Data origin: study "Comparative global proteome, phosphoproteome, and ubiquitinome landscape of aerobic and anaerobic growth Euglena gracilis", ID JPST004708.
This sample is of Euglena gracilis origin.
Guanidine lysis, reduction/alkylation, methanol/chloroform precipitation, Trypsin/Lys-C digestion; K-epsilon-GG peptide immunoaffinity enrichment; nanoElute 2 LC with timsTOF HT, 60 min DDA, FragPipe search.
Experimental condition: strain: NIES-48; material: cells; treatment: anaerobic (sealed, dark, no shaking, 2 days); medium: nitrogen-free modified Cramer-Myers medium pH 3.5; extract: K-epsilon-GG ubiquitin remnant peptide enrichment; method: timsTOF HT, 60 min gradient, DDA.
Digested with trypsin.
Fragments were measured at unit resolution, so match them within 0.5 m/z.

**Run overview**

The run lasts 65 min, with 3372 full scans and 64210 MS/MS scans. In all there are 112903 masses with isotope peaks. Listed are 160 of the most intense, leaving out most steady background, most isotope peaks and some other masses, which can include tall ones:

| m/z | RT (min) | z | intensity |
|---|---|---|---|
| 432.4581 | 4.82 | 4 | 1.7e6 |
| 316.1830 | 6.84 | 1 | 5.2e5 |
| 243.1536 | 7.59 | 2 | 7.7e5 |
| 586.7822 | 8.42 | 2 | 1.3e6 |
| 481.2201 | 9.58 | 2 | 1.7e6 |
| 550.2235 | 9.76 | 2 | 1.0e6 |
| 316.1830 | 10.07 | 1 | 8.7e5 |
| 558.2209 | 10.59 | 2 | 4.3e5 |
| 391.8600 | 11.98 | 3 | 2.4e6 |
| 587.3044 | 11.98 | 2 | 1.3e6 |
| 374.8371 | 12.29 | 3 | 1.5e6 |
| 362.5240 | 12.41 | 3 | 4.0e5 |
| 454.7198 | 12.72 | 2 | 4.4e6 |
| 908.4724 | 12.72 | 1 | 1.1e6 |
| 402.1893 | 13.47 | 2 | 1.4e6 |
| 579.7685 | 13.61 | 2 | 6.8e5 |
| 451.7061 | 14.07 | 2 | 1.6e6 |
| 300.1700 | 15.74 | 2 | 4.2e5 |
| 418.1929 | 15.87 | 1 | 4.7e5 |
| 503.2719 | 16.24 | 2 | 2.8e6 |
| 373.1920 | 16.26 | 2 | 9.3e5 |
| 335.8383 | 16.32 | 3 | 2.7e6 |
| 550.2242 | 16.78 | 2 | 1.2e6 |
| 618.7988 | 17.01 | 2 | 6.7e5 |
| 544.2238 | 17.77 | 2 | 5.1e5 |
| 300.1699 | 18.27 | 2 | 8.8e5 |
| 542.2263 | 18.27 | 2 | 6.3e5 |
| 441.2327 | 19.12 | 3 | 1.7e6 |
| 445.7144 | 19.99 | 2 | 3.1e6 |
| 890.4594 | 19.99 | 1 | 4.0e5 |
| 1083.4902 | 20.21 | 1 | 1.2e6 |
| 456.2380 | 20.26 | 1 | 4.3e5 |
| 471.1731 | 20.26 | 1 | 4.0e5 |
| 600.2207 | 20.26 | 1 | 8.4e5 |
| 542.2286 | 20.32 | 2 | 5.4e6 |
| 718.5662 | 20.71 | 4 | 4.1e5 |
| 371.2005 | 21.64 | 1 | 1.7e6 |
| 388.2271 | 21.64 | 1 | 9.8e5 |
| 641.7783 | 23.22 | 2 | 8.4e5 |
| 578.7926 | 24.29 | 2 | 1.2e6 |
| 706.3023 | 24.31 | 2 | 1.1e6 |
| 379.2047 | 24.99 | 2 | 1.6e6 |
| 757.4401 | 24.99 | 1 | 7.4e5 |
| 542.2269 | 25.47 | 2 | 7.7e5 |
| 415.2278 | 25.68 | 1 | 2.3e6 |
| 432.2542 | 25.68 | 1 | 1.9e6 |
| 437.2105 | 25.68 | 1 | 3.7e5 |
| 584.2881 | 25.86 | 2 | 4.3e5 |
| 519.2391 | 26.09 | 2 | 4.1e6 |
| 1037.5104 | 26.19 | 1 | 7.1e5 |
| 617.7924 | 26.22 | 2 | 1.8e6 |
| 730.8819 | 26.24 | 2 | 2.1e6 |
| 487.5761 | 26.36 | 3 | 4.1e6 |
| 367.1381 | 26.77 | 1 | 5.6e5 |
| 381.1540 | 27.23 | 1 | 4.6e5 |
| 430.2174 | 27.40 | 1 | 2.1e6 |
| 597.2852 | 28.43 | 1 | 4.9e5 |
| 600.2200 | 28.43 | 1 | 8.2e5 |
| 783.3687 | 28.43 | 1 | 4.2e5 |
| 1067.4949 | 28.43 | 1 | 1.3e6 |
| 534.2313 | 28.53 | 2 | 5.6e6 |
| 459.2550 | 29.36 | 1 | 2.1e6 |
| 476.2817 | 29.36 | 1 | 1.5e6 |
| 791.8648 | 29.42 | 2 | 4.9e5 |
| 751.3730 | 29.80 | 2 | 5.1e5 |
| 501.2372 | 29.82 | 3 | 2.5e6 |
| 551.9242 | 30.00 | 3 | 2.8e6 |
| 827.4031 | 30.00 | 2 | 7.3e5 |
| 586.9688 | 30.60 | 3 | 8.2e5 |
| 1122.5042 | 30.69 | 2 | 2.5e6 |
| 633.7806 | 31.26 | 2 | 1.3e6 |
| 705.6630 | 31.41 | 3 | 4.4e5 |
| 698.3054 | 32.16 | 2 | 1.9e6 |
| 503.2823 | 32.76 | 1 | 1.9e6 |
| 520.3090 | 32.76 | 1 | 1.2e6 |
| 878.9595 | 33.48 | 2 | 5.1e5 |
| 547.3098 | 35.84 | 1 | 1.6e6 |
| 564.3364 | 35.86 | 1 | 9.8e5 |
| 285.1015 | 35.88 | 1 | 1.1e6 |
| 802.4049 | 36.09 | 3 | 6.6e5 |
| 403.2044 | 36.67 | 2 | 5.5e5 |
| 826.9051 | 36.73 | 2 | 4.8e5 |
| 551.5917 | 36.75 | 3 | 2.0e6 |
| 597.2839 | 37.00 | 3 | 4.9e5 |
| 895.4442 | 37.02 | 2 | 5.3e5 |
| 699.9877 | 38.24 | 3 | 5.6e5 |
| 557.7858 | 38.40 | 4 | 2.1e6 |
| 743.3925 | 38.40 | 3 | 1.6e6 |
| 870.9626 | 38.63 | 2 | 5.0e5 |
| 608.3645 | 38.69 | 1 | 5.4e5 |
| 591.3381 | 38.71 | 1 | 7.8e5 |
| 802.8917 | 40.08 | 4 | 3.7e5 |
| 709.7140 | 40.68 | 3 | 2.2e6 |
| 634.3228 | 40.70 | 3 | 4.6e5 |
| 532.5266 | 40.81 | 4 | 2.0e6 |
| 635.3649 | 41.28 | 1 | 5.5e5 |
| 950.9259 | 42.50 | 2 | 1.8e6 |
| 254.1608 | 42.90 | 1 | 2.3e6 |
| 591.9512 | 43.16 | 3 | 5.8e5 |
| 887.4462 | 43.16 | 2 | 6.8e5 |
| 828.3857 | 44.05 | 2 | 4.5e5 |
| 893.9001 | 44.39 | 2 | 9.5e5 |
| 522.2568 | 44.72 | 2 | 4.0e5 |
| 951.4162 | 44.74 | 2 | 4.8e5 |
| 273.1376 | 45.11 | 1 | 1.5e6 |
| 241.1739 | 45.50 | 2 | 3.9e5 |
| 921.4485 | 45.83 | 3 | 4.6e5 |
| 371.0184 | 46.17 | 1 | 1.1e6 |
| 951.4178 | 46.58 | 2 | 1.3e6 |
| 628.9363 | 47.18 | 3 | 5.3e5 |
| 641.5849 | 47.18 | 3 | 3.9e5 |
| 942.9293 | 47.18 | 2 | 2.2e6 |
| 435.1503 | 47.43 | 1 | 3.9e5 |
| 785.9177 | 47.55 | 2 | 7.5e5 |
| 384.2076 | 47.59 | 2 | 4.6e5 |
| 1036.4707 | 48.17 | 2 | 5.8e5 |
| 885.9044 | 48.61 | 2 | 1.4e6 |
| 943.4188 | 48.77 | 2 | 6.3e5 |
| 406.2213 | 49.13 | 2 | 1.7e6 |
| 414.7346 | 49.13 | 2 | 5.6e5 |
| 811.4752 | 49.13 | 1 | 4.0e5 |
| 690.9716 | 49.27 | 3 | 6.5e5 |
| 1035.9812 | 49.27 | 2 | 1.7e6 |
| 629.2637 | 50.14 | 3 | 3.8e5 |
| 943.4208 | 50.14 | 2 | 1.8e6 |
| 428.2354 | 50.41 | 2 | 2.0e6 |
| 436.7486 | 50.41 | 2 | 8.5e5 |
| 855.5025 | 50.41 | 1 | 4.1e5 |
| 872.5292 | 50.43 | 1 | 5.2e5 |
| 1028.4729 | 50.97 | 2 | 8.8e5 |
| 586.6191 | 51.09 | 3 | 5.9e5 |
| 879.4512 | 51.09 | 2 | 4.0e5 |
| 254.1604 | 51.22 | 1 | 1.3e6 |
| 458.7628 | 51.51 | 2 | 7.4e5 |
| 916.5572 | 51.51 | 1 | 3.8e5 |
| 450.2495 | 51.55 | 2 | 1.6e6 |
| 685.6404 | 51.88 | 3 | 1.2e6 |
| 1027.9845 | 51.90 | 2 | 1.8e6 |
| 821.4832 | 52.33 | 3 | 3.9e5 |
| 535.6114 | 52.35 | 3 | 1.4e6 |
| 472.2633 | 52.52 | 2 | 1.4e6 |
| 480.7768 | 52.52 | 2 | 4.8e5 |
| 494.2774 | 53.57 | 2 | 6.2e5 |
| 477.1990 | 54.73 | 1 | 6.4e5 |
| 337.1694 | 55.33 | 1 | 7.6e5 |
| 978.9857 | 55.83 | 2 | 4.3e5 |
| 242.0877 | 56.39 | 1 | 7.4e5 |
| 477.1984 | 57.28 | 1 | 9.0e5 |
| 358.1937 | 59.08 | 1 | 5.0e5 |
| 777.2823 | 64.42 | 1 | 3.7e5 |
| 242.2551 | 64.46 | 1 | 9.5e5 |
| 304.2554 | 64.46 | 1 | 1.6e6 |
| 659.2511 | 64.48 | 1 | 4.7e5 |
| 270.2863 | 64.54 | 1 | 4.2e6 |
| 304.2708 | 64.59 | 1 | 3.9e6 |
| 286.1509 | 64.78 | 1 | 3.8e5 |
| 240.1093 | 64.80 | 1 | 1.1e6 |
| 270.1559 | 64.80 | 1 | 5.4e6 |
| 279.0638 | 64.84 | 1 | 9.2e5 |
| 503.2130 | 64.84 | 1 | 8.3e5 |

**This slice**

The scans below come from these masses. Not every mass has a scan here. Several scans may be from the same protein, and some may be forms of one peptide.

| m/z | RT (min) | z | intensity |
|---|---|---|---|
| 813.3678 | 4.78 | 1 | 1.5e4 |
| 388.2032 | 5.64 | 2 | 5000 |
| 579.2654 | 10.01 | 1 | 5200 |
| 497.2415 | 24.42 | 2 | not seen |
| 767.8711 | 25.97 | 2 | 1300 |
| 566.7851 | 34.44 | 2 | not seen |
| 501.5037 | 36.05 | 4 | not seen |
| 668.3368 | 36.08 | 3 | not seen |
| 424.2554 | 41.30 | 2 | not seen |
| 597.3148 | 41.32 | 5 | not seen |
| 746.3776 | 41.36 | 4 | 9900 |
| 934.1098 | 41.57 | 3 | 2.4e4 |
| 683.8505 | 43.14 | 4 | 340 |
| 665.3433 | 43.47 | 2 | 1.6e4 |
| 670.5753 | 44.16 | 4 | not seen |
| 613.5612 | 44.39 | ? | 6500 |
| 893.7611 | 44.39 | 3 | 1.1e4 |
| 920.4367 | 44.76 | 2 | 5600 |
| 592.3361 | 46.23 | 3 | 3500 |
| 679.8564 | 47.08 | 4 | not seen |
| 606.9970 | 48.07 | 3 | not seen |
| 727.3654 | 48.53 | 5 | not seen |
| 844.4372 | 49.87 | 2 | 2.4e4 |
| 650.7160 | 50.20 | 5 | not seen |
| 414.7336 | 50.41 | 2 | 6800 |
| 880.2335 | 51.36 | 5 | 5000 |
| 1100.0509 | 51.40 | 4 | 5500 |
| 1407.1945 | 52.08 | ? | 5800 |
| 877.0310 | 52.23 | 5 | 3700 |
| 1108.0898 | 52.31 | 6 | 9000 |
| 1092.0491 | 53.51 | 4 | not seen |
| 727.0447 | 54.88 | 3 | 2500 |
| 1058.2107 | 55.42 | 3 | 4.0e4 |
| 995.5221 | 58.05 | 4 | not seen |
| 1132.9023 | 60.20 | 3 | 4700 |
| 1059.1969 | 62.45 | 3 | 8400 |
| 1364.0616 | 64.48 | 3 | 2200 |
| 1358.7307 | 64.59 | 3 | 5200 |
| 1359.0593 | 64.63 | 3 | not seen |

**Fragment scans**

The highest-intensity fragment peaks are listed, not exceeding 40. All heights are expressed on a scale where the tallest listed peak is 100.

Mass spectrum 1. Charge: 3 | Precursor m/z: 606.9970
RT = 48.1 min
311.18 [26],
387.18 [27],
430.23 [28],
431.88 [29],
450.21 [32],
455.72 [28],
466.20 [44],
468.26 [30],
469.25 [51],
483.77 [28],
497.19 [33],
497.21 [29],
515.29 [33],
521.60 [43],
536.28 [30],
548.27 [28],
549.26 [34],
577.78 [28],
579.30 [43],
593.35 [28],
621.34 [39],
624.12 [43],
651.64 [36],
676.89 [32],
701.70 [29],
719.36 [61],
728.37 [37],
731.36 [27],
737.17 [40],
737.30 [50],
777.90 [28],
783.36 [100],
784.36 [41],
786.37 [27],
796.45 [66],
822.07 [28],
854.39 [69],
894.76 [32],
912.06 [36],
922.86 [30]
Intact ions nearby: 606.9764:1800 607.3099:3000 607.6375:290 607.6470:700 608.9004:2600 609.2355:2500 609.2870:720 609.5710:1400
Interpretation: ALNVAVVGAGLAGM[Oxidation]ITAM[Oxidation]K
Certainty: 90%
Competing matches: none found
Peak annotations: 466.20: y4, 579.30: y5, 783.36: y7, 854.39: y8, 548.27: y11++, 469.25: b5, 483.77: b11++, 728.37: b16++, 784.36: y7 13C

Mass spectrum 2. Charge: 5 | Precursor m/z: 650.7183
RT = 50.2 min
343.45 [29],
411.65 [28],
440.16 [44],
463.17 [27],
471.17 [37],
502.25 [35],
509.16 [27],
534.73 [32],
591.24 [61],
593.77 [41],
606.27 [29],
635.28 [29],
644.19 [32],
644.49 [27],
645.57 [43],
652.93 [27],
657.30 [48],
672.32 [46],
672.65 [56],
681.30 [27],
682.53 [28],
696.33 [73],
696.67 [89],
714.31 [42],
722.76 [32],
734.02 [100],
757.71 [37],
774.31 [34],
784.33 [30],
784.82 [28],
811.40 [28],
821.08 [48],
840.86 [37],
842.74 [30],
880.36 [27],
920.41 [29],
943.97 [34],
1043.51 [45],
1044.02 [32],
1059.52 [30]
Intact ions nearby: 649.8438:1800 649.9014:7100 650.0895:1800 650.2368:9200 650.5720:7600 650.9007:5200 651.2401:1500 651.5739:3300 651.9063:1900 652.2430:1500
Interpretation: AVC[Carbamidomethyl]M[Oxidation]ISNSTAIAEVFARIDHKFDLM[Oxidation]YSK
Certainty: 90%
Competing matches: none found
Peak annotations: 657.30: y5, 784.82: y12++, 943.97: y15++, 672.65: y16+++, 1043.51: y17++, 696.33: y17+++, 734.02: y18+++, 757.71: y19+++, 591.24: b5

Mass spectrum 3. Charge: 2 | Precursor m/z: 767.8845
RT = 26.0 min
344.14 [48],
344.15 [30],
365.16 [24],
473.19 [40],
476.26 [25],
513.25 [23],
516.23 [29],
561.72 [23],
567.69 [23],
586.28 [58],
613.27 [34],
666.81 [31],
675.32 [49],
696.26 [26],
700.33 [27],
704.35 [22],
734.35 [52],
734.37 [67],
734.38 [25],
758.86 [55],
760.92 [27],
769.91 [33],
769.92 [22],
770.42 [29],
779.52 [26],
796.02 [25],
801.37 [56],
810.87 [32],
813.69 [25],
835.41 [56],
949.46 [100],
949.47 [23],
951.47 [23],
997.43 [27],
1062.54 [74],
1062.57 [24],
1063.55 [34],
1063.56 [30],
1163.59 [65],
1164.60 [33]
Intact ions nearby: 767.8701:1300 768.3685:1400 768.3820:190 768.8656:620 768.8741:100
Interpretation: GGAWTLNTGNSTTVR
Certainty: 99%
Competing matches: none found
Peak annotations: 476.26: y4, 734.37: y7, 835.41: y8, 949.46: y9, 1062.54: y10, 1163.59: y11, 675.32: y12++, 473.19: b5, 586.28: b6, 700.33: b7, 801.37: b8, 344.14: a4, 758.86: parent-H2O++, 1164.60: y11 13C

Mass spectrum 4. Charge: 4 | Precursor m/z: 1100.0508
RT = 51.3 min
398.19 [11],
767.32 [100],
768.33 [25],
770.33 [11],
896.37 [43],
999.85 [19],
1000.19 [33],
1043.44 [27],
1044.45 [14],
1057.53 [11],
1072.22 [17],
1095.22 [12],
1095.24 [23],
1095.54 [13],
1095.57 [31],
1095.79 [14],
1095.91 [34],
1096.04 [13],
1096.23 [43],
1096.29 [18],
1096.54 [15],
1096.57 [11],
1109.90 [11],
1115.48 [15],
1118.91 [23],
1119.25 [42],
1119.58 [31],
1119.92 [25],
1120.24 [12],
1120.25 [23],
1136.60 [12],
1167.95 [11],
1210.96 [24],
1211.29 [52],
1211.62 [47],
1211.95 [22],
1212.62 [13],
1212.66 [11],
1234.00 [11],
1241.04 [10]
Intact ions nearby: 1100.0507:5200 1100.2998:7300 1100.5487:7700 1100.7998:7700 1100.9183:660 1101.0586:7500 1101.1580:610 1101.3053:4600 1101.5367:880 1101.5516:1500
Interpretation: IHFVLSSYAPIISAEKAYHEQLSVAEITNAAFEPASM[Oxidation]M[Oxidation]AK
Certainty: 60%
Competing matches: another sequence or form (prob. 40%)
Peak annotations: 767.32: y7, 896.37: y8, 1043.44: y9, 1057.53: y29+++, 398.19: b3, 1115.48: b10, 1000.19: b27+++, 1119.25: b31+++, 1211.29: b33+++, 1096.54: y10-H2O, 1095.24: y30+++ or b30+++, 1095.91: parent-H2O++++, 768.33: y7 13C, 1044.45: y9 13C

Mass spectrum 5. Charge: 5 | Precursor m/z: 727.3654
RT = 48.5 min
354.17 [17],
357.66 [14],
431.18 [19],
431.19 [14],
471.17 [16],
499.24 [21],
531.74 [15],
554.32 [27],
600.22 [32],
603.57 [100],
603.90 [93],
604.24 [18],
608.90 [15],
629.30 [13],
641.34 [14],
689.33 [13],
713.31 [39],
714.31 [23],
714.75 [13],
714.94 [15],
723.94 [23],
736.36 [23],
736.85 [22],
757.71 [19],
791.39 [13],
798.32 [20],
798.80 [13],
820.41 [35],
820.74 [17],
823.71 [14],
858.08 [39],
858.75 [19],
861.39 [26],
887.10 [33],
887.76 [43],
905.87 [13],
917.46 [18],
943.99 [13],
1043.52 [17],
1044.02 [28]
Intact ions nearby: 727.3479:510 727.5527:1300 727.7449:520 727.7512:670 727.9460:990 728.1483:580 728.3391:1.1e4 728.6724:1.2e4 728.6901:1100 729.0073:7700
Interpretation: VQRAVC[Carbamidomethyl]M[Oxidation]ISNSTAIAEVFARIDHKFDLM[Oxidation]YSK
Certainty: 90%
Competing matches: none found
Peak annotations: 1044.02: y17++, 757.71: y19+++, 791.39: y20+++, 858.08: y22+++, 887.10: y23+++, 554.32: b5, 357.66: b6++, 861.39: b7, 431.18: b7++, 820.41: y21+++ or y13++, 723.94: parent-H2O^5

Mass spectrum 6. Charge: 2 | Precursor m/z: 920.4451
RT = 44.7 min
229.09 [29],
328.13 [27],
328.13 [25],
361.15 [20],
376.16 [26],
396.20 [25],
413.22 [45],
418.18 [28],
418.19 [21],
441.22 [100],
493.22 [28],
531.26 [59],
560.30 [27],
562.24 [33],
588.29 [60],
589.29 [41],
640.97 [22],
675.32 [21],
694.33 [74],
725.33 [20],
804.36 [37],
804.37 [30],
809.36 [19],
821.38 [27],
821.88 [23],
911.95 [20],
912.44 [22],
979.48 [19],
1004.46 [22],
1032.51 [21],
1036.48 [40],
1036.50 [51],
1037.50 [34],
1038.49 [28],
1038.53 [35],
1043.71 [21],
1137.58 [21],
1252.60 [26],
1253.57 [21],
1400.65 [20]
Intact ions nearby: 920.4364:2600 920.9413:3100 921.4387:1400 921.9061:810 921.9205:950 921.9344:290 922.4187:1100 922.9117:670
Interpretation: AGAQIFSEGGLDYLGDAR
Certainty: 99%
Competing matches: none found
Peak annotations: 361.15: y3, 418.18: y4, 531.26: y5, 694.33: y6, 809.36: y7, 979.48: y9, 1036.50: y10, 1252.60: y12, 821.38: y15++, 328.13: b4, 441.22: b5, 588.29: b6, 675.32: b7, 804.36: b8, 229.09: y2-NH3, 413.22: a5, 560.30: a6, 1037.50: y10 13C, 1253.57: y12 13C

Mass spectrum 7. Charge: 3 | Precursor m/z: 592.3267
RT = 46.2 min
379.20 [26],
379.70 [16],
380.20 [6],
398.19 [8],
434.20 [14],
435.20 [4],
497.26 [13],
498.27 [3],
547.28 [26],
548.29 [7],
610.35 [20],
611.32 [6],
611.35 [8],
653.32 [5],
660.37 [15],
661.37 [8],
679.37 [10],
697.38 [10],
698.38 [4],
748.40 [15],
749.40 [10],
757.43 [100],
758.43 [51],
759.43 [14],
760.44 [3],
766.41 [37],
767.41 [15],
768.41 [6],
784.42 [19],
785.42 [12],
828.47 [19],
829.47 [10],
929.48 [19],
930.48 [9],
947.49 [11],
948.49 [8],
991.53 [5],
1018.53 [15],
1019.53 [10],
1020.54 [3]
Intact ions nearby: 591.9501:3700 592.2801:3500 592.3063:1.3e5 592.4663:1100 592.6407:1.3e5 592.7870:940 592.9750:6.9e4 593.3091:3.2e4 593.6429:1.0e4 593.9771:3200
Interpretation: IHFVLSSYAPIISAEK
Certainty: 99%
Competing matches: none found
Peak annotations: 434.20: y4, 547.28: y5, 660.37: y6, 757.43: y7, 379.20: y7++, 828.47: y8, 991.53: y9, 398.19: b3, 497.26: b4, 610.35: b5, 697.38: b6, 784.42: b7, 947.49: b8, 1018.53: b9, 679.37: b6-H2O, 766.41: b7-H2O, 929.48: b8-H2O, 435.20: y4 13C, 498.27: b4 13C, 548.29: y5 13C, 611.32: b5 13C, 661.37: y6 13C, 698.38: b6 13C, 758.43: y7 13C, 767.41: b7-H2O 13C, 785.42: b7 13C, 829.47: y8 13C, 930.48: b8-H2O 13C, 948.49: b8 13C, 1019.53: b9 13C

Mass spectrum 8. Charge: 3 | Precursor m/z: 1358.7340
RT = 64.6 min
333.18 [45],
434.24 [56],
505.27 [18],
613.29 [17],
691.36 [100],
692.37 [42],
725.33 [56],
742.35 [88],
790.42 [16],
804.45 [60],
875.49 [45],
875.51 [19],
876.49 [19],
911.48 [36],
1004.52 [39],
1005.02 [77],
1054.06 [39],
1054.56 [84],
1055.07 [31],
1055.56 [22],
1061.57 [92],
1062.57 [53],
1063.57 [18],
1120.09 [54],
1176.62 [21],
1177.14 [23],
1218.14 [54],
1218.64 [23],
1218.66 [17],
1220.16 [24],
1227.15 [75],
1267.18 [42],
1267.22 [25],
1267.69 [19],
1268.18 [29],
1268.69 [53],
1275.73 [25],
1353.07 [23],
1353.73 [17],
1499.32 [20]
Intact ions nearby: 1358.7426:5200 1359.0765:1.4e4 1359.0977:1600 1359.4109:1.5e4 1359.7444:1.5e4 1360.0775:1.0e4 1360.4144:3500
Interpretation: LNGEGTGLPLGINDPILFWVMLTVFTTIWALWATSVK
Certainty: 90%
Competing matches: none found
Peak annotations: 333.18: y3, 434.24: y4, 505.27: y5, 691.36: y6, 804.45: y7, 875.49: y8, 1061.57: y9, 1275.73: y11, 742.35: b8, 911.48: b18++, 1005.02: b19++, 1054.56: b20++, 1176.62: b22++, 1218.64: b13-H2O, 1267.18: b24-H2O++, 1353.73: y23-NH3++ or y23-H2O++, 692.37: y6 13C, 1062.57: y9 13C

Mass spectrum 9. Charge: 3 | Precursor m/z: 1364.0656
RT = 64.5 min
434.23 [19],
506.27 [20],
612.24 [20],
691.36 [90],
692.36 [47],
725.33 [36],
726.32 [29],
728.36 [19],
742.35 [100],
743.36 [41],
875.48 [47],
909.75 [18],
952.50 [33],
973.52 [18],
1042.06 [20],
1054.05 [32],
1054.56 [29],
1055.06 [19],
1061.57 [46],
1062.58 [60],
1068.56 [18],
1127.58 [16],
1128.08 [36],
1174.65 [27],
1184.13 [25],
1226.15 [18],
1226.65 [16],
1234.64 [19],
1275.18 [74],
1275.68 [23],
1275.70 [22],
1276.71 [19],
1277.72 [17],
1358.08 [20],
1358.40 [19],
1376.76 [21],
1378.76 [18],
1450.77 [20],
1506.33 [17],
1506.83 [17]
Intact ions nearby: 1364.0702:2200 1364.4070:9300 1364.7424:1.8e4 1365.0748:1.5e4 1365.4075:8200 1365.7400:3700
Against scan 8, the neutral mass is about 15.99 Da heavier. The peaks in common include scan 8's b8, y4, y6, y8, y9 and y11. Moved by the same mass, divided by the ion's charge: scan 8's b22++ to 1184.13.
Interpretation: LNGEGTGLPLGINDPILFWVM[Oxidation]LTVFTTIWALWATSVK
Certainty: 90%
Competing matches: none found
Peak annotations: 434.23: y4, 691.36: y6, 875.48: y8, 1061.57: y9, 1174.65: y10, 1275.68: y11, 1376.76: y12, 1042.06: y18++, 742.35: b8, 952.50: b10, 1054.05: b20++, 1128.08: b21++, 1184.13: b22++, 1234.64: b23++, 612.24: b7-NH3, 1275.18: b24-H2O++, 1506.33: b28-H2O++, 725.33: b8-NH3 or b15++, 692.36: y6 13C, 743.36: b8 13C

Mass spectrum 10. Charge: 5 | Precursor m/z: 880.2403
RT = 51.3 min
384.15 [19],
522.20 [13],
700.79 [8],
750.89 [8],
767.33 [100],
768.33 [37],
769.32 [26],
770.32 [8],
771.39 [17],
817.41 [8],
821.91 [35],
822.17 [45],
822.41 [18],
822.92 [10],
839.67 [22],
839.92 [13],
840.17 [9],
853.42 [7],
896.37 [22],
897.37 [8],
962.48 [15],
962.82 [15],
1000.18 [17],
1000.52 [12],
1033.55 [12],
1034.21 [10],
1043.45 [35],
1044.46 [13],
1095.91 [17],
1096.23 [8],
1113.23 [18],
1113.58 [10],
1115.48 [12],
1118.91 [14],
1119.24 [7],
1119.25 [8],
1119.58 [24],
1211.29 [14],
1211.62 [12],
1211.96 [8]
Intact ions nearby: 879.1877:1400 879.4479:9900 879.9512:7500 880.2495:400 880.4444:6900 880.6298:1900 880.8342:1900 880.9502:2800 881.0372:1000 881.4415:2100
Interpretation: IHFVLSSYAPIISAEKAYHEQLSVAEITNAAFEPASM[Oxidation]M[Oxidation]AK
Certainty: 60%
Competing matches: another sequence or form (prob. 40%)
Peak annotations: 767.33: y7, 896.37: y8, 1043.45: y9, 522.20: y9++, 700.79: y13++, 822.17: y15++, 1115.48: b10, 962.48: b26+++, 1000.18: b27+++, 1119.25: b31+++, 1211.29: b33+++, 1000.52: b9-H2O, 768.33: y7 13C, 897.37: y8 13C, 1044.46: y9 13C

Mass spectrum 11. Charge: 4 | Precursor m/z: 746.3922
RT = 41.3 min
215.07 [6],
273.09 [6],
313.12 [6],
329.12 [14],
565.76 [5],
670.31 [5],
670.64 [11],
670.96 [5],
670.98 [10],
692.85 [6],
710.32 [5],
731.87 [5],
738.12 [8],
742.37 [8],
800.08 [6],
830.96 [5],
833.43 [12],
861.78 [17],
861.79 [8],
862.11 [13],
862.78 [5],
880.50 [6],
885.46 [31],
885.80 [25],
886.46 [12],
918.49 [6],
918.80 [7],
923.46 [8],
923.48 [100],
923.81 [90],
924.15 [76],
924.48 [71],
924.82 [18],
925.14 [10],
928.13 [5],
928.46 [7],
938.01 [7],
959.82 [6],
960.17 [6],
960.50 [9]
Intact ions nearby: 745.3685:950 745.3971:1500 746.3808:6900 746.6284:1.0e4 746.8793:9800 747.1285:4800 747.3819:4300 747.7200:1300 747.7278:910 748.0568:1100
Interpretation: DVNASVATIKTKRTIQFVDWC[Carbamidomethyl]PTGFK
Certainty: 90%
Competing matches: none found
Peak annotations: 861.78: y22+++, 885.46: y23+++, 923.48: y24+++, 215.07: b2, 329.12: b3

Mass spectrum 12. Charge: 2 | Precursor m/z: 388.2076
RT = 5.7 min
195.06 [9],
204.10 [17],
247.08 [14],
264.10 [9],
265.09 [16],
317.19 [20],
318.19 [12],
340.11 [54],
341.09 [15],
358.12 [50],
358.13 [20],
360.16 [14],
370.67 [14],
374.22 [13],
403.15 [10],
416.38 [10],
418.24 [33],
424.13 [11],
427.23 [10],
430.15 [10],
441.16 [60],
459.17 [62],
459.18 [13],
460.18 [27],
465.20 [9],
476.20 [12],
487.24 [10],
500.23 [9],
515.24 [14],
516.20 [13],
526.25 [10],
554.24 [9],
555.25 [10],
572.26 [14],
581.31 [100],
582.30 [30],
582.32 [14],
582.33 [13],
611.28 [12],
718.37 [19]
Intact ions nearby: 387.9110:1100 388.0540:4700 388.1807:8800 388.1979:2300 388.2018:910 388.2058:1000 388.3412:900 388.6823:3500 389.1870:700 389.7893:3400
Interpretation: GHYTIGK
Certainty: 99%
Competing matches: none found
Peak annotations: 204.10: y2, 317.19: y3, 418.24: y4, 581.31: y5, 718.37: y6, 195.06: b2, 358.12: b3, 459.17: b4, 572.26: b5, 340.11: b3-H2O, 441.16: b4-H2O, 554.24: b5-H2O, 611.28: b6-H2O, 582.30: y5 13C

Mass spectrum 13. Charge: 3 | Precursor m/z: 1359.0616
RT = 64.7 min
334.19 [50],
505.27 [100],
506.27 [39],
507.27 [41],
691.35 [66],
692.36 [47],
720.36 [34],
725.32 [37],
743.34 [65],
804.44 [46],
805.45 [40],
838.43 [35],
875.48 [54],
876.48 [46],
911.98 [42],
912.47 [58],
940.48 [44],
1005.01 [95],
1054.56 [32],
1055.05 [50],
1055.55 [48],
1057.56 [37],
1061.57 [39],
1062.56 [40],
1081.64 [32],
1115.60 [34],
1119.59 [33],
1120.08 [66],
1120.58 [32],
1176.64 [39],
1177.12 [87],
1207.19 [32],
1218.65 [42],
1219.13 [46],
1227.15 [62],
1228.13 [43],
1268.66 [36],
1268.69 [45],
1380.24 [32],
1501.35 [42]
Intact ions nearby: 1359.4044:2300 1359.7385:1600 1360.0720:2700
Against scan 8, the neutral mass is about 0.98 Da heavier. Shared peaks include scan 8's b19++, b20++, b22++, y5, y6, y7, y8 and y9.
Interpretation: LN[Deamidated]GEGTGLPLGINDPILFWVMLTVFTTIWALWATSVK
Certainty: 50%
Competing matches: another sequence or form (prob. 50%)
Peak annotations: 505.27: y5, 691.35: y6, 804.44: y7, 875.48: y8, 1061.57: y9, 743.34: b8, 912.47: b18++, 1005.01: b19++, 1055.05: b20++, 1120.08: b21++, 1176.64: b22++, 1227.15: b23++, 725.32: b8-H2O or b15++, 506.27: y5 13C

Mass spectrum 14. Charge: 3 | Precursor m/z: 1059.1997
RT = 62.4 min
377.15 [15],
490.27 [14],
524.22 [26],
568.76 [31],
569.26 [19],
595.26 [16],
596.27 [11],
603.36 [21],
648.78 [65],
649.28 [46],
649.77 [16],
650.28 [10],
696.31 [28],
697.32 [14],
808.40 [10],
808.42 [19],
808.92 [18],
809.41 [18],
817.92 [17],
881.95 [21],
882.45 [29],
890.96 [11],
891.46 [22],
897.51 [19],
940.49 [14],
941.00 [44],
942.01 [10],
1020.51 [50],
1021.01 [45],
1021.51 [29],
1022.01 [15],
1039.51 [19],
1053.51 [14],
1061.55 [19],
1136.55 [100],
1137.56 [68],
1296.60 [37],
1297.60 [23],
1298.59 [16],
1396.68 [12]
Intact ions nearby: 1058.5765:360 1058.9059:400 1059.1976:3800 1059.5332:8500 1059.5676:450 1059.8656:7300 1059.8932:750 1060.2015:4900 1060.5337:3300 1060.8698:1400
Interpretation: KYVVLFFYPLDFTFVC[Carbamidomethyl]PTEITAFSDR
Certainty: 99%
Competing matches: none found
Peak annotations: 377.15: y3, 524.22: y4, 595.26: y5, 696.31: y6, 809.41: y7, 1039.51: y9, 1136.55: y10, 568.76: y10++, 1296.60: y11, 648.78: y11++, 490.27: b4, 603.36: b5, 897.51: b7, 817.92: b13++, 891.46: b14++, 941.00: b15++, 1020.51: b16++, 808.42: b13-H2O++, 881.95: b14-H2O++, 1053.51: parent-H2O+++, 697.32: y6 13C, 1137.56: y10 13C, 1297.60: y11 13C

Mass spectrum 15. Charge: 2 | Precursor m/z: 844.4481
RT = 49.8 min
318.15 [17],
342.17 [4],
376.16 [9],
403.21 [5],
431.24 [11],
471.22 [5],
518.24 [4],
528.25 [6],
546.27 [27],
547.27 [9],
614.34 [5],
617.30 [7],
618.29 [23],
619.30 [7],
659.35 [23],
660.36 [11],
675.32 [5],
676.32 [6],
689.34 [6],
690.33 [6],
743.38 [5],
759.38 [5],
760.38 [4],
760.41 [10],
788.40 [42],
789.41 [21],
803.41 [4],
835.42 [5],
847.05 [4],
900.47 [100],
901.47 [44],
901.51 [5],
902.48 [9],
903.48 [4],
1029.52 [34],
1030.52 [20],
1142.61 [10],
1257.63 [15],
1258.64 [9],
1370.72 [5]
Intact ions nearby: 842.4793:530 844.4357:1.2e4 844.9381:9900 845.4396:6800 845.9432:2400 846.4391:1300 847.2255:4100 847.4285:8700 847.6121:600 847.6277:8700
Interpretation: AVFLDLEPSVVDEVR
Certainty: 99%
Competing matches: none found
Peak annotations: 617.30: y5, 803.41: y7, 900.47: y8, 1029.52: y9, 1142.61: y10, 1257.63: y11, 1370.72: y12, 759.38: y13++, 318.15: b3, 431.24: b4, 546.27: b5, 659.35: b6, 788.40: b7, 528.25: b5-H2O, 760.41: a7, 835.42: parent-H2O++, 547.27: b5 13C, 660.36: b6 13C, 789.41: b7 13C, 901.47: y8 13C, 1030.52: y9 13C, 1258.64: y11 13C

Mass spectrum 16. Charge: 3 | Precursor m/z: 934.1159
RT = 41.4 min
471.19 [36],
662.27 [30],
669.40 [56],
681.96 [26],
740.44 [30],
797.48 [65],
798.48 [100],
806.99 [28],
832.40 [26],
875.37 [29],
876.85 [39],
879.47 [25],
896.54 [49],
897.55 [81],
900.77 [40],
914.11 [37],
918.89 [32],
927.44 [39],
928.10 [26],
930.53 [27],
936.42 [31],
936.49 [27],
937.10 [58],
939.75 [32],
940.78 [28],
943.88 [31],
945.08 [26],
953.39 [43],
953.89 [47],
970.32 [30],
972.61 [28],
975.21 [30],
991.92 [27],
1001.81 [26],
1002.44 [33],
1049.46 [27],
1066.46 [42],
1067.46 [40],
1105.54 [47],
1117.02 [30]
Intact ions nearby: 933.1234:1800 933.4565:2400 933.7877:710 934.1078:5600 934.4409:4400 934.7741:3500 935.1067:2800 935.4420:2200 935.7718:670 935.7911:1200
Interpretation: none found

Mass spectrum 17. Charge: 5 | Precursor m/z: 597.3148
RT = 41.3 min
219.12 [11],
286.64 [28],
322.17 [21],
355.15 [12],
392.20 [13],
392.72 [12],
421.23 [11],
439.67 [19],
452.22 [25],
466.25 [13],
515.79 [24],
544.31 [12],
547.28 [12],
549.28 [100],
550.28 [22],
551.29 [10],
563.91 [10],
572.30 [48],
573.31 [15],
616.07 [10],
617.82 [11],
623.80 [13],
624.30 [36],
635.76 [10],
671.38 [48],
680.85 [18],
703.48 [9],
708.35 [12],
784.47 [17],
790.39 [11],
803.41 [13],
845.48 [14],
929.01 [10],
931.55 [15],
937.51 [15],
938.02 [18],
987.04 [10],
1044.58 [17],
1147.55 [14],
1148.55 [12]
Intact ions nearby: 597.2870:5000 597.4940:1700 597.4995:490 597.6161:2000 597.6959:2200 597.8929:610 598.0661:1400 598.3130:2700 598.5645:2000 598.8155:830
Interpretation: DVNASVATIKTKRTIQFVDWC[Carbamidomethyl]PTGFK
Certainty: 90%
Competing matches: none found
Peak annotations: 452.22: y4, 549.28: y5, 355.15: y6++, 938.02: b17++, 987.04: b18++, 1044.58: b19++, 550.28: y5 13C

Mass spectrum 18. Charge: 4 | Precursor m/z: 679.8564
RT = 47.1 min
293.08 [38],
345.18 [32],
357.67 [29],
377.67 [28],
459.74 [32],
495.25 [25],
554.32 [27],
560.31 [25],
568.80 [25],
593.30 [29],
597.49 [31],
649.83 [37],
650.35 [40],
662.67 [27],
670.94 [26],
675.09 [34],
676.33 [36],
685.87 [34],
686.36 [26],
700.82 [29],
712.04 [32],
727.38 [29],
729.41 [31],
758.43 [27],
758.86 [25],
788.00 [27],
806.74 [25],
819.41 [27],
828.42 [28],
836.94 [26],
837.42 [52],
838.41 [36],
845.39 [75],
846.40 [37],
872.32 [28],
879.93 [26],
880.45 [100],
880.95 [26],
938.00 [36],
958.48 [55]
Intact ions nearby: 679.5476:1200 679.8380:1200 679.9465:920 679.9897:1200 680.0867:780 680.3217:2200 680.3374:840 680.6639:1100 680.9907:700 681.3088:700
Interpretation: VQRAVC[Carbamidomethyl]MISNSTAIAEVFARIDHK
Certainty: 90%
Competing matches: none found
Peak annotations: 593.30: y10++, 649.83: y11++, 685.87: y12++, 836.94: y15++, 880.45: y16++, 554.32: b5, 357.67: b6++, 845.39: b7, 958.48: b8, 495.25: y4-NH3, 828.42: b7-NH3, 700.82: b13-H2O++, 686.36: a6, 846.40: b7 13C

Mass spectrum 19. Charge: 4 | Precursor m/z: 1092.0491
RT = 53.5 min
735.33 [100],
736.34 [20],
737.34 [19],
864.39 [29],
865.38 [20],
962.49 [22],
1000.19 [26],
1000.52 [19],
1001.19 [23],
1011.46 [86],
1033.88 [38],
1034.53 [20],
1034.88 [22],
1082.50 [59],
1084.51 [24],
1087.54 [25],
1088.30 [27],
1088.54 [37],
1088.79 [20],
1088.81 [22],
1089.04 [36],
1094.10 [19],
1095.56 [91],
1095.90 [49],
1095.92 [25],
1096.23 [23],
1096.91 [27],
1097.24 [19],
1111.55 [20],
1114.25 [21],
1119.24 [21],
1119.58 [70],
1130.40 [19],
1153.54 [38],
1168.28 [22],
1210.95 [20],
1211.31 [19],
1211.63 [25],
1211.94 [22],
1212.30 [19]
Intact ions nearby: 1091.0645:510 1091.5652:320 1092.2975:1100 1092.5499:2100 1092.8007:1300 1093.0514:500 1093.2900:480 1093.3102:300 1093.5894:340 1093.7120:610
Interpretation: IHFVLSSYAPIISAEKAYHEQLSVAEITNAAFEPASMMAK
Certainty: 90%
Competing matches: none found
Peak annotations: 735.33: y7, 864.39: y8, 1011.46: y9, 1082.50: y10, 1153.54: y11, 1119.58: y21++, 1033.88: b28+++, 1095.56: b30+++, 1000.52: b9-H2O, 736.34: y7 13C, 865.38: y8 13C

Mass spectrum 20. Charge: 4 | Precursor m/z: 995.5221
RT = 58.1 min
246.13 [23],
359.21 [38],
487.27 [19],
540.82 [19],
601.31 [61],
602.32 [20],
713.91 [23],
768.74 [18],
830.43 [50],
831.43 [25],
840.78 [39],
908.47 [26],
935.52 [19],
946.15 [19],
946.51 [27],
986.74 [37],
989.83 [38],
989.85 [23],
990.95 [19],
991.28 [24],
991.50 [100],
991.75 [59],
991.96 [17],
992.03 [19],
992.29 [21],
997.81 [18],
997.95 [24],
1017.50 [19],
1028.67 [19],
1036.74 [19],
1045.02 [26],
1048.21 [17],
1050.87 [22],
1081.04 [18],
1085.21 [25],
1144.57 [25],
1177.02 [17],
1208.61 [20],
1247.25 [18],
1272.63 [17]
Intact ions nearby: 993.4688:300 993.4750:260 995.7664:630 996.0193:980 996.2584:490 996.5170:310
Interpretation: QVAGKLKLELAQFAELEAFSQFASDLDQATQNQLAR
Certainty: 90%
Competing matches: none found
Peak annotations: 246.13: y2, 359.21: y3, 487.27: y4, 601.31: y5, 830.43: y7, 1144.57: y10, 1177.02: y21++, 1208.61: y32+++, 540.82: b10++, 713.91: b13++, 935.52: b17++, 840.78: b23+++, 908.47: b25+++, 946.15: b26+++, 1050.87: b29+++, 991.28: parent-H2O++++, 602.32: y5 13C, 831.43: y7 13C

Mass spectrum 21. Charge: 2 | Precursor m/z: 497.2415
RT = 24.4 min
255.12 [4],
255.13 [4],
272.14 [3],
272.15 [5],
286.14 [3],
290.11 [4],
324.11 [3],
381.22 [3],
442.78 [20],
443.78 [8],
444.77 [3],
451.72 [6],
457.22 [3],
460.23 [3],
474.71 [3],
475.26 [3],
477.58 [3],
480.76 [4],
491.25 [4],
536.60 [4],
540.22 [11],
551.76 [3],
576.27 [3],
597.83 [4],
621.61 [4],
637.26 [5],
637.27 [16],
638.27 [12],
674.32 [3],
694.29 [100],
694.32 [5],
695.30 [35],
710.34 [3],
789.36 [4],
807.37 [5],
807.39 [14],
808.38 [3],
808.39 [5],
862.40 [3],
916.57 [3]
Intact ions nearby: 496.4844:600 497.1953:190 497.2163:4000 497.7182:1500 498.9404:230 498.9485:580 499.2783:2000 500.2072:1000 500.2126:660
Interpretation: WLGPYSDR
Certainty: 90%
Competing matches: none found
Peak annotations: 290.11: y2, 540.22: y4, 637.27: y5, 694.29: y6, 807.39: y7, 789.36: y7-H2O, 808.38: y7 13C

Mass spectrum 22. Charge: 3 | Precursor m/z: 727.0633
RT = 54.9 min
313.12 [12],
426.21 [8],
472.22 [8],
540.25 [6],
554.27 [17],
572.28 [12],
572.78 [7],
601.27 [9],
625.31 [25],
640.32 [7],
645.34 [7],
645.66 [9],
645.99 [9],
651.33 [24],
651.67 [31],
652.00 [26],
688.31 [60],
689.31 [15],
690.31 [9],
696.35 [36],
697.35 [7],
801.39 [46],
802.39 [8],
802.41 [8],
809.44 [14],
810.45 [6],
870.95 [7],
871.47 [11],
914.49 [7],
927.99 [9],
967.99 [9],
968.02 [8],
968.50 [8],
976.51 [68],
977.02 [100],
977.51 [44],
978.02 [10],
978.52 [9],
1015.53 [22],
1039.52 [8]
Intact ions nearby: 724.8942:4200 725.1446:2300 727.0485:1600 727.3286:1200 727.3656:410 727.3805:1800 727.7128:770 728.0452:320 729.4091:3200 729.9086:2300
Interpretation: INPNTLQAAIQTLLSESHTK
Certainty: 99%
Competing matches: none found
Peak annotations: 472.22: y4, 601.27: y5, 688.31: y6, 801.39: y7, 914.49: y8, 1015.53: y9, 572.28: y10++, 871.47: y16++, 927.99: y17++, 977.02: y18++, 651.67: y18+++, 540.25: b5, 625.31: a6, 689.31: y6 13C, 802.39: y7 13C

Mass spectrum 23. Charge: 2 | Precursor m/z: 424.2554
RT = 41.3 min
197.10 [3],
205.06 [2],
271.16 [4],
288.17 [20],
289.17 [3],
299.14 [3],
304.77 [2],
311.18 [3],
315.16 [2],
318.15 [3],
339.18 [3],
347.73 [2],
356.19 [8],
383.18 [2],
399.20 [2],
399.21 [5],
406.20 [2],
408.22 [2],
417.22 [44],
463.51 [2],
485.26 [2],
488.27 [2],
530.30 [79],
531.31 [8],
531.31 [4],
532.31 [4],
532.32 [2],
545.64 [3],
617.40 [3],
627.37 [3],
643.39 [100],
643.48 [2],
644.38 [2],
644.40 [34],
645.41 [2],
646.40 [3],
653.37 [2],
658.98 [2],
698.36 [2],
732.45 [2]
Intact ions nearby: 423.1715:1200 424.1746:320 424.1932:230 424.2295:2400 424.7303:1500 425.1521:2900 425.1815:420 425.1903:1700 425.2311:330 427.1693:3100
Interpretation: GFLIELR
Certainty: 98%
Competing matches: none found
Peak annotations: 288.17: y2, 417.22: y3, 530.30: y4, 643.39: y5, 205.06: b2, 318.15: b3, 271.16: y2-NH3, 399.21: y3-H2O, 531.31: y4 13C

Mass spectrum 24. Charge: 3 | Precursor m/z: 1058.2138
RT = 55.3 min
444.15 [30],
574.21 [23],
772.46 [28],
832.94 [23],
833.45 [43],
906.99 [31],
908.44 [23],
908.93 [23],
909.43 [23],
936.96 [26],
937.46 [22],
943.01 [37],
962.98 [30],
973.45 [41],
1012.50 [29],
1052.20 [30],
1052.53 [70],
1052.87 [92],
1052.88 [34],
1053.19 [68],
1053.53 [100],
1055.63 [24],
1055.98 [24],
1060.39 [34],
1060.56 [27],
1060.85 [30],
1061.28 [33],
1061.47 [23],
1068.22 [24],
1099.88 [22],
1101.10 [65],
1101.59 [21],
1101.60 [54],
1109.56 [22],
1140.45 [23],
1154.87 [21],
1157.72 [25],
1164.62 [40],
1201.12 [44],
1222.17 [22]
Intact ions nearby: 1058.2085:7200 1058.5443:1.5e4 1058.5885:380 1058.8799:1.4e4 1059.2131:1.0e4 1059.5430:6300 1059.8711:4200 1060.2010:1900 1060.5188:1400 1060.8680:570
Interpretation: LADNC[Carbamidomethyl]TGLQGFLAFHAVGGGTGSGLGALLLER
Certainty: 90%
Competing matches: none found
Peak annotations: 832.94: y18++, 906.99: y19++, 1101.10: y23++, 1164.62: y24++, 574.21: b5, 973.45: b9, 908.93: b17++, 936.96: b18++, 1012.50: b10-H2O, 1052.53: parent-H2O+++

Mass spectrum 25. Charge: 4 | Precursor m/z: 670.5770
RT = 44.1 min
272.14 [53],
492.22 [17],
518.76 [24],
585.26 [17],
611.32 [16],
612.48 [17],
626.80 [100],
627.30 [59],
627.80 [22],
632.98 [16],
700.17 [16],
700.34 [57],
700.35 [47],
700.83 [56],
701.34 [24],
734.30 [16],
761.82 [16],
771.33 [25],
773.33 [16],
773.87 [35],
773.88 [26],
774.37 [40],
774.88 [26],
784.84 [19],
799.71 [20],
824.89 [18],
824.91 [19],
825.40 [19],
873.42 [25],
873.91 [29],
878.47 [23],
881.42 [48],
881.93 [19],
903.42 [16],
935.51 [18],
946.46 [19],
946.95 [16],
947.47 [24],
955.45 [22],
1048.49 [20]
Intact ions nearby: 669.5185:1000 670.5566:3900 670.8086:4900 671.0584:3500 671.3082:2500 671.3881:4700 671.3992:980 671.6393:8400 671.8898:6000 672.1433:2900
Interpretation: AIGVEDDAFNTFFSETGAGK[GG]HVPR
Certainty: 99%
Competing matches: none found
Peak annotations: 272.14: y2, 878.47: y7, 935.51: y8, 518.76: y9++, 626.80: y11++, 700.83: y12++, 774.37: y13++, 824.91: y14++, 881.42: y15++, 955.45: y16++, 1048.49: y18++, 585.26: b6, 771.33: b8

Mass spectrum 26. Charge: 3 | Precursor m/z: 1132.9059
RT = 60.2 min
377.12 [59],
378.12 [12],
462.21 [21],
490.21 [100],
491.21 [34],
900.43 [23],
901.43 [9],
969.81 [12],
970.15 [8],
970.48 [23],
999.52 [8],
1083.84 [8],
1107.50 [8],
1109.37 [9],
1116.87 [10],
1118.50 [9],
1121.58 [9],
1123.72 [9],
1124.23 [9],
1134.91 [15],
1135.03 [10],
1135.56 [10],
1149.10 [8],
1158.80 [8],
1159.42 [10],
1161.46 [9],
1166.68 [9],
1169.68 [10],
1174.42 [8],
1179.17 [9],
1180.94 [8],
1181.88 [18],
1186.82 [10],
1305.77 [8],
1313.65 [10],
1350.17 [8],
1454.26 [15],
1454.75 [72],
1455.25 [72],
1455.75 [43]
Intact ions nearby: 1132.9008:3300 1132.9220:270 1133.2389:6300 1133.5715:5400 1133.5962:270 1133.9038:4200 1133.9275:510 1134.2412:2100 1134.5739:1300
Interpretation: NFDIPIAEPVWFKAGAQIFSEGGLDYLGDAR
Certainty: 90%
Competing matches: none found
Peak annotations: 1313.65: y24++, 1454.26: y27++, 969.81: y27+++, 377.12: b3, 490.21: b4, 900.43: b8, 999.52: b18++, 1116.87: b20++, 1180.94: b21++, 1107.50: b20-H2O++, 462.21: a4 or y8++, 378.12: b3 13C, 491.21: b4 13C, 901.43: b8 13C

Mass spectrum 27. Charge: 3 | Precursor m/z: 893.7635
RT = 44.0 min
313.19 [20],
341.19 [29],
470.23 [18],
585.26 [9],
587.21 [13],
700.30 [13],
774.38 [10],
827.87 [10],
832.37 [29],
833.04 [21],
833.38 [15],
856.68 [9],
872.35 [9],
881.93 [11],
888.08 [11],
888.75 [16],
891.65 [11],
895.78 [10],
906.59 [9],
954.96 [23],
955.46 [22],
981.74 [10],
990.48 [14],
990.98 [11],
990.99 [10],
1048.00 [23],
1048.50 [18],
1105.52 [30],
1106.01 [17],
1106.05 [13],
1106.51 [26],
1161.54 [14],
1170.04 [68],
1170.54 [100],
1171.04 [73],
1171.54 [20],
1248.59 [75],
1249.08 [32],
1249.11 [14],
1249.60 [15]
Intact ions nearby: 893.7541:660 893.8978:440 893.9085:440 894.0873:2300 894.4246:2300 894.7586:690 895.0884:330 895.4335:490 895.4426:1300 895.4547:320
Same neutral mass as scan 25, in a different charge state and at about the same time. Recurring here: that scan's b6, y16++ and y18++.
Interpretation: AIGVEDDAFNTFFSETGAGK[GG]HVPR
Certainty: 90%
Competing matches: none found
Peak annotations: 881.93: y15++, 954.96: y16++, 990.48: y17++, 1048.00: y18++, 1106.01: y19++, 1170.54: y20++, 341.19: b4, 470.23: b5, 585.26: b6, 313.19: a4, 700.30: b7 or y12++, 774.38: y13++ or y20-H2O+++, 888.08: parent-H2O+++

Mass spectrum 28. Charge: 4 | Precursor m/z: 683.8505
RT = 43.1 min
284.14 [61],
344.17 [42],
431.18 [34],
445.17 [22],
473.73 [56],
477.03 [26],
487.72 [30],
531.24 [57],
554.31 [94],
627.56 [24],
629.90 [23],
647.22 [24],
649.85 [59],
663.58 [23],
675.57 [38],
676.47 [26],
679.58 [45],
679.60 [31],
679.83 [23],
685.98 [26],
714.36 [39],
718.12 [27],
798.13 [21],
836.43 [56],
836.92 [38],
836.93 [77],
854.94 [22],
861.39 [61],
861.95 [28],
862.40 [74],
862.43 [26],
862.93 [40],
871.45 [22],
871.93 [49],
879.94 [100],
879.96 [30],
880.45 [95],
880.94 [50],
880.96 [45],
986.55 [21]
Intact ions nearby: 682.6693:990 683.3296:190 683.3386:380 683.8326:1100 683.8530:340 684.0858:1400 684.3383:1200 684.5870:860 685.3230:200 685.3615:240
Relative to scan 18, the neutral mass is about 15.98 Da heavier. Recurring here: scan 18's b5, y11++ and y15++. Moved by the same mass: scan 18's b7 to 861.39.
Interpretation: VQRAVC[Carbamidomethyl]M[Oxidation]ISNSTAIAEVFARIDHK
Certainty: 90%
Competing matches: none found
Peak annotations: 284.14: y2, 649.85: y11++, 836.93: y15++, 879.94: y16++, 554.31: b5, 714.36: b6, 861.39: b7, 431.18: b7++, 487.72: b8++, 531.24: b9++, 718.12: b13++, 862.93: b23+++, 871.45: y16-NH3++ or y16-H2O++, 679.58: parent-H2O++++

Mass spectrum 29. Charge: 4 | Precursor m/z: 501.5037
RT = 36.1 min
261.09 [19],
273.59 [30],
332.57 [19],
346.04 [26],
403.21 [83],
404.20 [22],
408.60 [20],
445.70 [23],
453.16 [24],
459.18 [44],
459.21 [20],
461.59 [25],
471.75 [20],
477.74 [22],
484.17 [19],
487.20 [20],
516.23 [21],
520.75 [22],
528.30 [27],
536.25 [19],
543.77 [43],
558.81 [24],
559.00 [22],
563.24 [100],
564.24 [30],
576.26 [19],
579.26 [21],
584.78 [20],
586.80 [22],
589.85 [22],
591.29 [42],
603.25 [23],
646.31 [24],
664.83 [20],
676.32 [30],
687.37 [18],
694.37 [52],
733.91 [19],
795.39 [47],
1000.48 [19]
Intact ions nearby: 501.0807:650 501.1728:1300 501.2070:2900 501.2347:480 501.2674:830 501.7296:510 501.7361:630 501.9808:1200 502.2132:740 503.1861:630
Interpretation: GHYTIGK[GG]EIVDLC[Carbamidomethyl]LDR
Certainty: 99%
Competing matches: none found
Peak annotations: 403.21: y3, 563.24: y4, 676.32: y5, 445.70: y7++, 459.18: b4, 1000.48: b8, 664.83: b11++, 404.20: y3 13C, 564.24: y4 13C

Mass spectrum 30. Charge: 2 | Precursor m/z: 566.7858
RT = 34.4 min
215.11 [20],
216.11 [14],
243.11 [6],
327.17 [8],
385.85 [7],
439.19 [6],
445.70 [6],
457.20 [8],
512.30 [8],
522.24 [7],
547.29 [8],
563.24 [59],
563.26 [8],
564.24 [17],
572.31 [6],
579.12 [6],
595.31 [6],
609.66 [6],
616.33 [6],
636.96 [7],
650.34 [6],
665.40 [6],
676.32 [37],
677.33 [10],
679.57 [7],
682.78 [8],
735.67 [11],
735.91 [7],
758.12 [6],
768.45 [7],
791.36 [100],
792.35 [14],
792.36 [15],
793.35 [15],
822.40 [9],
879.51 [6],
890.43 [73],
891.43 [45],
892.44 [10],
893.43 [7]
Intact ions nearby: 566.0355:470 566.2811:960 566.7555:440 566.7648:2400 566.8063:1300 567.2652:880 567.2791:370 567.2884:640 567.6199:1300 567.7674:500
Compared with scan 29, the neutral mass is about 870.43 Da lighter. Recurring here: that scan's y4, y5 and y7++.
Interpretation: EIVDLC[Carbamidomethyl]LDR
Certainty: 80%
Competing matches: another sequence or form (prob. 20%)
Peak annotations: 563.24: y4, 676.32: y5, 791.36: y6, 890.43: y7, 445.70: y7++, 243.11: b2, 457.20: b4, 439.19: b4-H2O, 215.11: a2, 677.33: y5 13C, 792.35: y6 13C, 891.43: y7 13C

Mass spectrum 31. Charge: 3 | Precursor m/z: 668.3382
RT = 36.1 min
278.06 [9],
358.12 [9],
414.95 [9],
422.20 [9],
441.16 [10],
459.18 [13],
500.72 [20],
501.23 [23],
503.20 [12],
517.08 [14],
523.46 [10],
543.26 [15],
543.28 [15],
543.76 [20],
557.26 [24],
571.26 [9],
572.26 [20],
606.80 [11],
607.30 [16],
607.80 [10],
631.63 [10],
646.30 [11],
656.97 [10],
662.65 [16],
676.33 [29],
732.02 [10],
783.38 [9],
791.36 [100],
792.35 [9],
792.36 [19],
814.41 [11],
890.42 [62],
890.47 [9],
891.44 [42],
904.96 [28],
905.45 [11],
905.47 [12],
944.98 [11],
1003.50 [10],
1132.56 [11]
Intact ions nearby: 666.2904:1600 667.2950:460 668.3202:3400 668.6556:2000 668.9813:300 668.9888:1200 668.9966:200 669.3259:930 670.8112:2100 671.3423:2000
Against scan 12, this peptide measures about 1227.59 Da heavier. Shared peaks include scan 12's b3, b4 and b5.
Interpretation: GHYTIGK[GG]EIVDLC[Carbamidomethyl]LDR
Certainty: 99%
Competing matches: none found
Peak annotations: 676.33: y5, 791.36: y6, 890.42: y7, 1003.50: y8, 1132.56: y9, 904.96: y14++, 358.12: b3, 459.18: b4, 572.26: b5, 501.23: b8++, 557.26: b9++, 607.30: b10++, 814.41: y13-H2O++, 441.16: b4-H2O, 662.65: parent-H2O+++, 792.35: y6 13C

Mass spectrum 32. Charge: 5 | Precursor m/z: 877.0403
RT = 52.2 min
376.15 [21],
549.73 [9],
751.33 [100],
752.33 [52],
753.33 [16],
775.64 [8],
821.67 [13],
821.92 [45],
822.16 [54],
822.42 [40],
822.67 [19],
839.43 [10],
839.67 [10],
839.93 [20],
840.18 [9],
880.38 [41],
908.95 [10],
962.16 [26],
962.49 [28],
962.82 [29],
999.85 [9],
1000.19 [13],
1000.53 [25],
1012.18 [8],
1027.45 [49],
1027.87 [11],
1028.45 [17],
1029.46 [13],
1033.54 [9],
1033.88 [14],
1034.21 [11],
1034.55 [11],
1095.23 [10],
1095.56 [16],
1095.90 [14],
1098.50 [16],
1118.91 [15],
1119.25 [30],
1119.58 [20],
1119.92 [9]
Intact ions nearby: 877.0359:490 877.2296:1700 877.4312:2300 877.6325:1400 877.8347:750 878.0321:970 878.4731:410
Interpretation: IHFVLSSYAPIISAEKAYHEQLSVAEITNAAFEPASM[Oxidation]MAK
Certainty: 30%
Competing matches: IHFVLSSYAPIISAEKAYHEQLSVAEITNAAFEPASMM[Oxidation]AK (prob. 30%); another sequence or form (prob. 40%)
Peak annotations (top candidate): 751.33: y7, 376.15: y7++, 880.38: y8, 1027.45: y9, 1098.50: y10, 962.49: b26+++, 1000.19: b27+++, 1033.88: b28+++, 1095.56: b30+++, 1000.53: b9-H2O, 752.33: y7 13C

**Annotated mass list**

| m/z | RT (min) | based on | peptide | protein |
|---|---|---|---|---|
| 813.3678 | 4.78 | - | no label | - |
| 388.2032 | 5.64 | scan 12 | GHYTIGK | TUBA |
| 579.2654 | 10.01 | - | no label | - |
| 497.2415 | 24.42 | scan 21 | WLGPYSDR | Chloroplast light-harvesting complex II protein Lhcbm5 (A4QPI2) |
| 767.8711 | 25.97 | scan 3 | GGAWTLNTGNSTTVR | 60S large subunit ribosomal protein eL43 (A0A7L5NUA1) |
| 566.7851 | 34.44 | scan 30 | EIVDLC[Carbamidomethyl]LDR (uncertain) | TUBA, if the peptide is right |
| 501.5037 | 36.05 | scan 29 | GHYTIGK[GG]EIVDLC[Carbamidomethyl]LDR | TUBA |
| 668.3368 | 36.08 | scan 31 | GHYTIGK[GG]EIVDLC[Carbamidomethyl]LDR | TUBA |
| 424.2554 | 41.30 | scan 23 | GFLIELR | atpA |
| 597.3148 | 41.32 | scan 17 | DVNASVATIKTKRTIQFVDWC[Carbamidomethyl]PTGFK | TUBA |
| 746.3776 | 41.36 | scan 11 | DVNASVATIKTKRTIQFVDWC[Carbamidomethyl]PTGFK | TUBA |
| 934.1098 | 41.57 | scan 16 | no label | - |
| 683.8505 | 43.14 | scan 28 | VQRAVC[Carbamidomethyl]M[Oxidation]ISNSTAIAEVFARIDHK | TUBA |
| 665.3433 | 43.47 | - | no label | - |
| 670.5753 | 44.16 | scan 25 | AIGVEDDAFNTFFSETGAGK[GG]HVPR | TUBA |
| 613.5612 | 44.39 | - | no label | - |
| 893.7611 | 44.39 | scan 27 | AIGVEDDAFNTFFSETGAGK[GG]HVPR | TUBA |
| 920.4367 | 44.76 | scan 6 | AGAQIFSEGGLDYLGDAR | Chloroplast light-harvesting complex II protein Lhcbm5 (A4QPI2) |
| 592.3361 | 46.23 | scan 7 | IHFVLSSYAPIISAEK | TUBA |
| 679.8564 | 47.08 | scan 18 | VQRAVC[Carbamidomethyl]MISNSTAIAEVFARIDHK | TUBA |
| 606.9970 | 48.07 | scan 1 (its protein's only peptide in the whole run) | ALNVAVVGAGLAGM[Oxidation]ITAM[Oxidation]K | crtQ (rests on one peptide) |
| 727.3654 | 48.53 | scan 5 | VQRAVC[Carbamidomethyl]M[Oxidation]ISNSTAIAEVFARIDHKFDLM[Oxidation]YSK | TUBA |
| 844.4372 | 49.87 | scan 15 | AVFLDLEPSVVDEVR | TUBA |
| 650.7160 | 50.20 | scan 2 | AVC[Carbamidomethyl]M[Oxidation]ISNSTAIAEVFARIDHKFDLM[Oxidation]YSK | TUBA |
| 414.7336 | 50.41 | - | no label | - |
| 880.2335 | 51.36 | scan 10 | IHFVLSSYAPIISAEKAYHEQLSVAEITNAAFEPASM[Oxidation]M[Oxidation]AK (uncertain) | TUBA, if the peptide is right |
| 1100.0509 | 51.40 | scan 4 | IHFVLSSYAPIISAEKAYHEQLSVAEITNAAFEPASM[Oxidation]M[Oxidation]AK (uncertain) | TUBA, if the peptide is right |
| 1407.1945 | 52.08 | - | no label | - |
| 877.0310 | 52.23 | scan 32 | IHFVLSSYAPIISAEKAYHEQLSVAEITNAAFEPASM[Oxidation]MAK (only a guess) | TUBA, if the peptide is right |
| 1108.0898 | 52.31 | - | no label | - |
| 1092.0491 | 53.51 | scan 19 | IHFVLSSYAPIISAEKAYHEQLSVAEITNAAFEPASMMAK | TUBA |
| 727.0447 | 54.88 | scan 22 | INPNTLQAAIQTLLSESHTK | Ribosomal protein (A0A7L5NXZ3) |
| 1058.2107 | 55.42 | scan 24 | LADNC[Carbamidomethyl]TGLQGFLAFHAVGGGTGSGLGALLLER | a variant or close relative of TUBA |
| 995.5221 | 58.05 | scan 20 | QVAGKLKLELAQFAELEAFSQFASDLDQATQNQLAR | atpA |
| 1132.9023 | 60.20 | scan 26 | NFDIPIAEPVWFKAGAQIFSEGGLDYLGDAR | Chloroplast light-harvesting complex II protein Lhcbm5 (A4QPI2) |
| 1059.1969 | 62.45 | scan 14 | KYVVLFFYPLDFTFVC[Carbamidomethyl]PTEITAFSDR | prx2 |
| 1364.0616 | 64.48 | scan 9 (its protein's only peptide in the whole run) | LNGEGTGLPLGINDPILFWVM[Oxidation]LTVFTTIWALWATSVK | psbW (rests on one peptide) |
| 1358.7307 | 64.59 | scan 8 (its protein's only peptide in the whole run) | LNGEGTGLPLGINDPILFWVMLTVFTTIWALWATSVK | psbW (rests on one peptide) |
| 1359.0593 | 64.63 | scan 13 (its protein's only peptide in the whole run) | LN[Deamidated]GEGTGLPLGINDPILFWVMLTVFTTIWALWATSVK (uncertain) | psbW, if the peptide is right (rests on one peptide) |

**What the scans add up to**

- Scans 2, 5, 7, 11, 12, 15, 17, 18, 19, 24, 25, 27, 28, 29 and 31: 11 peptides of Tubulin alpha chain (TUBA, P33625, Euglena gracilis) or of its close relatives. Scans 4, 10, 30 and 32 may belong here too.
- Scans 6, 21 and 26: 3 peptides of Chloroplast light-harvesting complex II protein Lhcbm5 (A4QPI2, Euglena gracilis). These scans cover residues 298-328 and 476-483 of its 695 residues.
- Scans 20 and 23: 2 peptides of ATP synthase subunit alpha, chloroplastic (atpA, P30392, Euglena gracilis). These scans cover residues 378-413 and 456-462 of its 506 residues.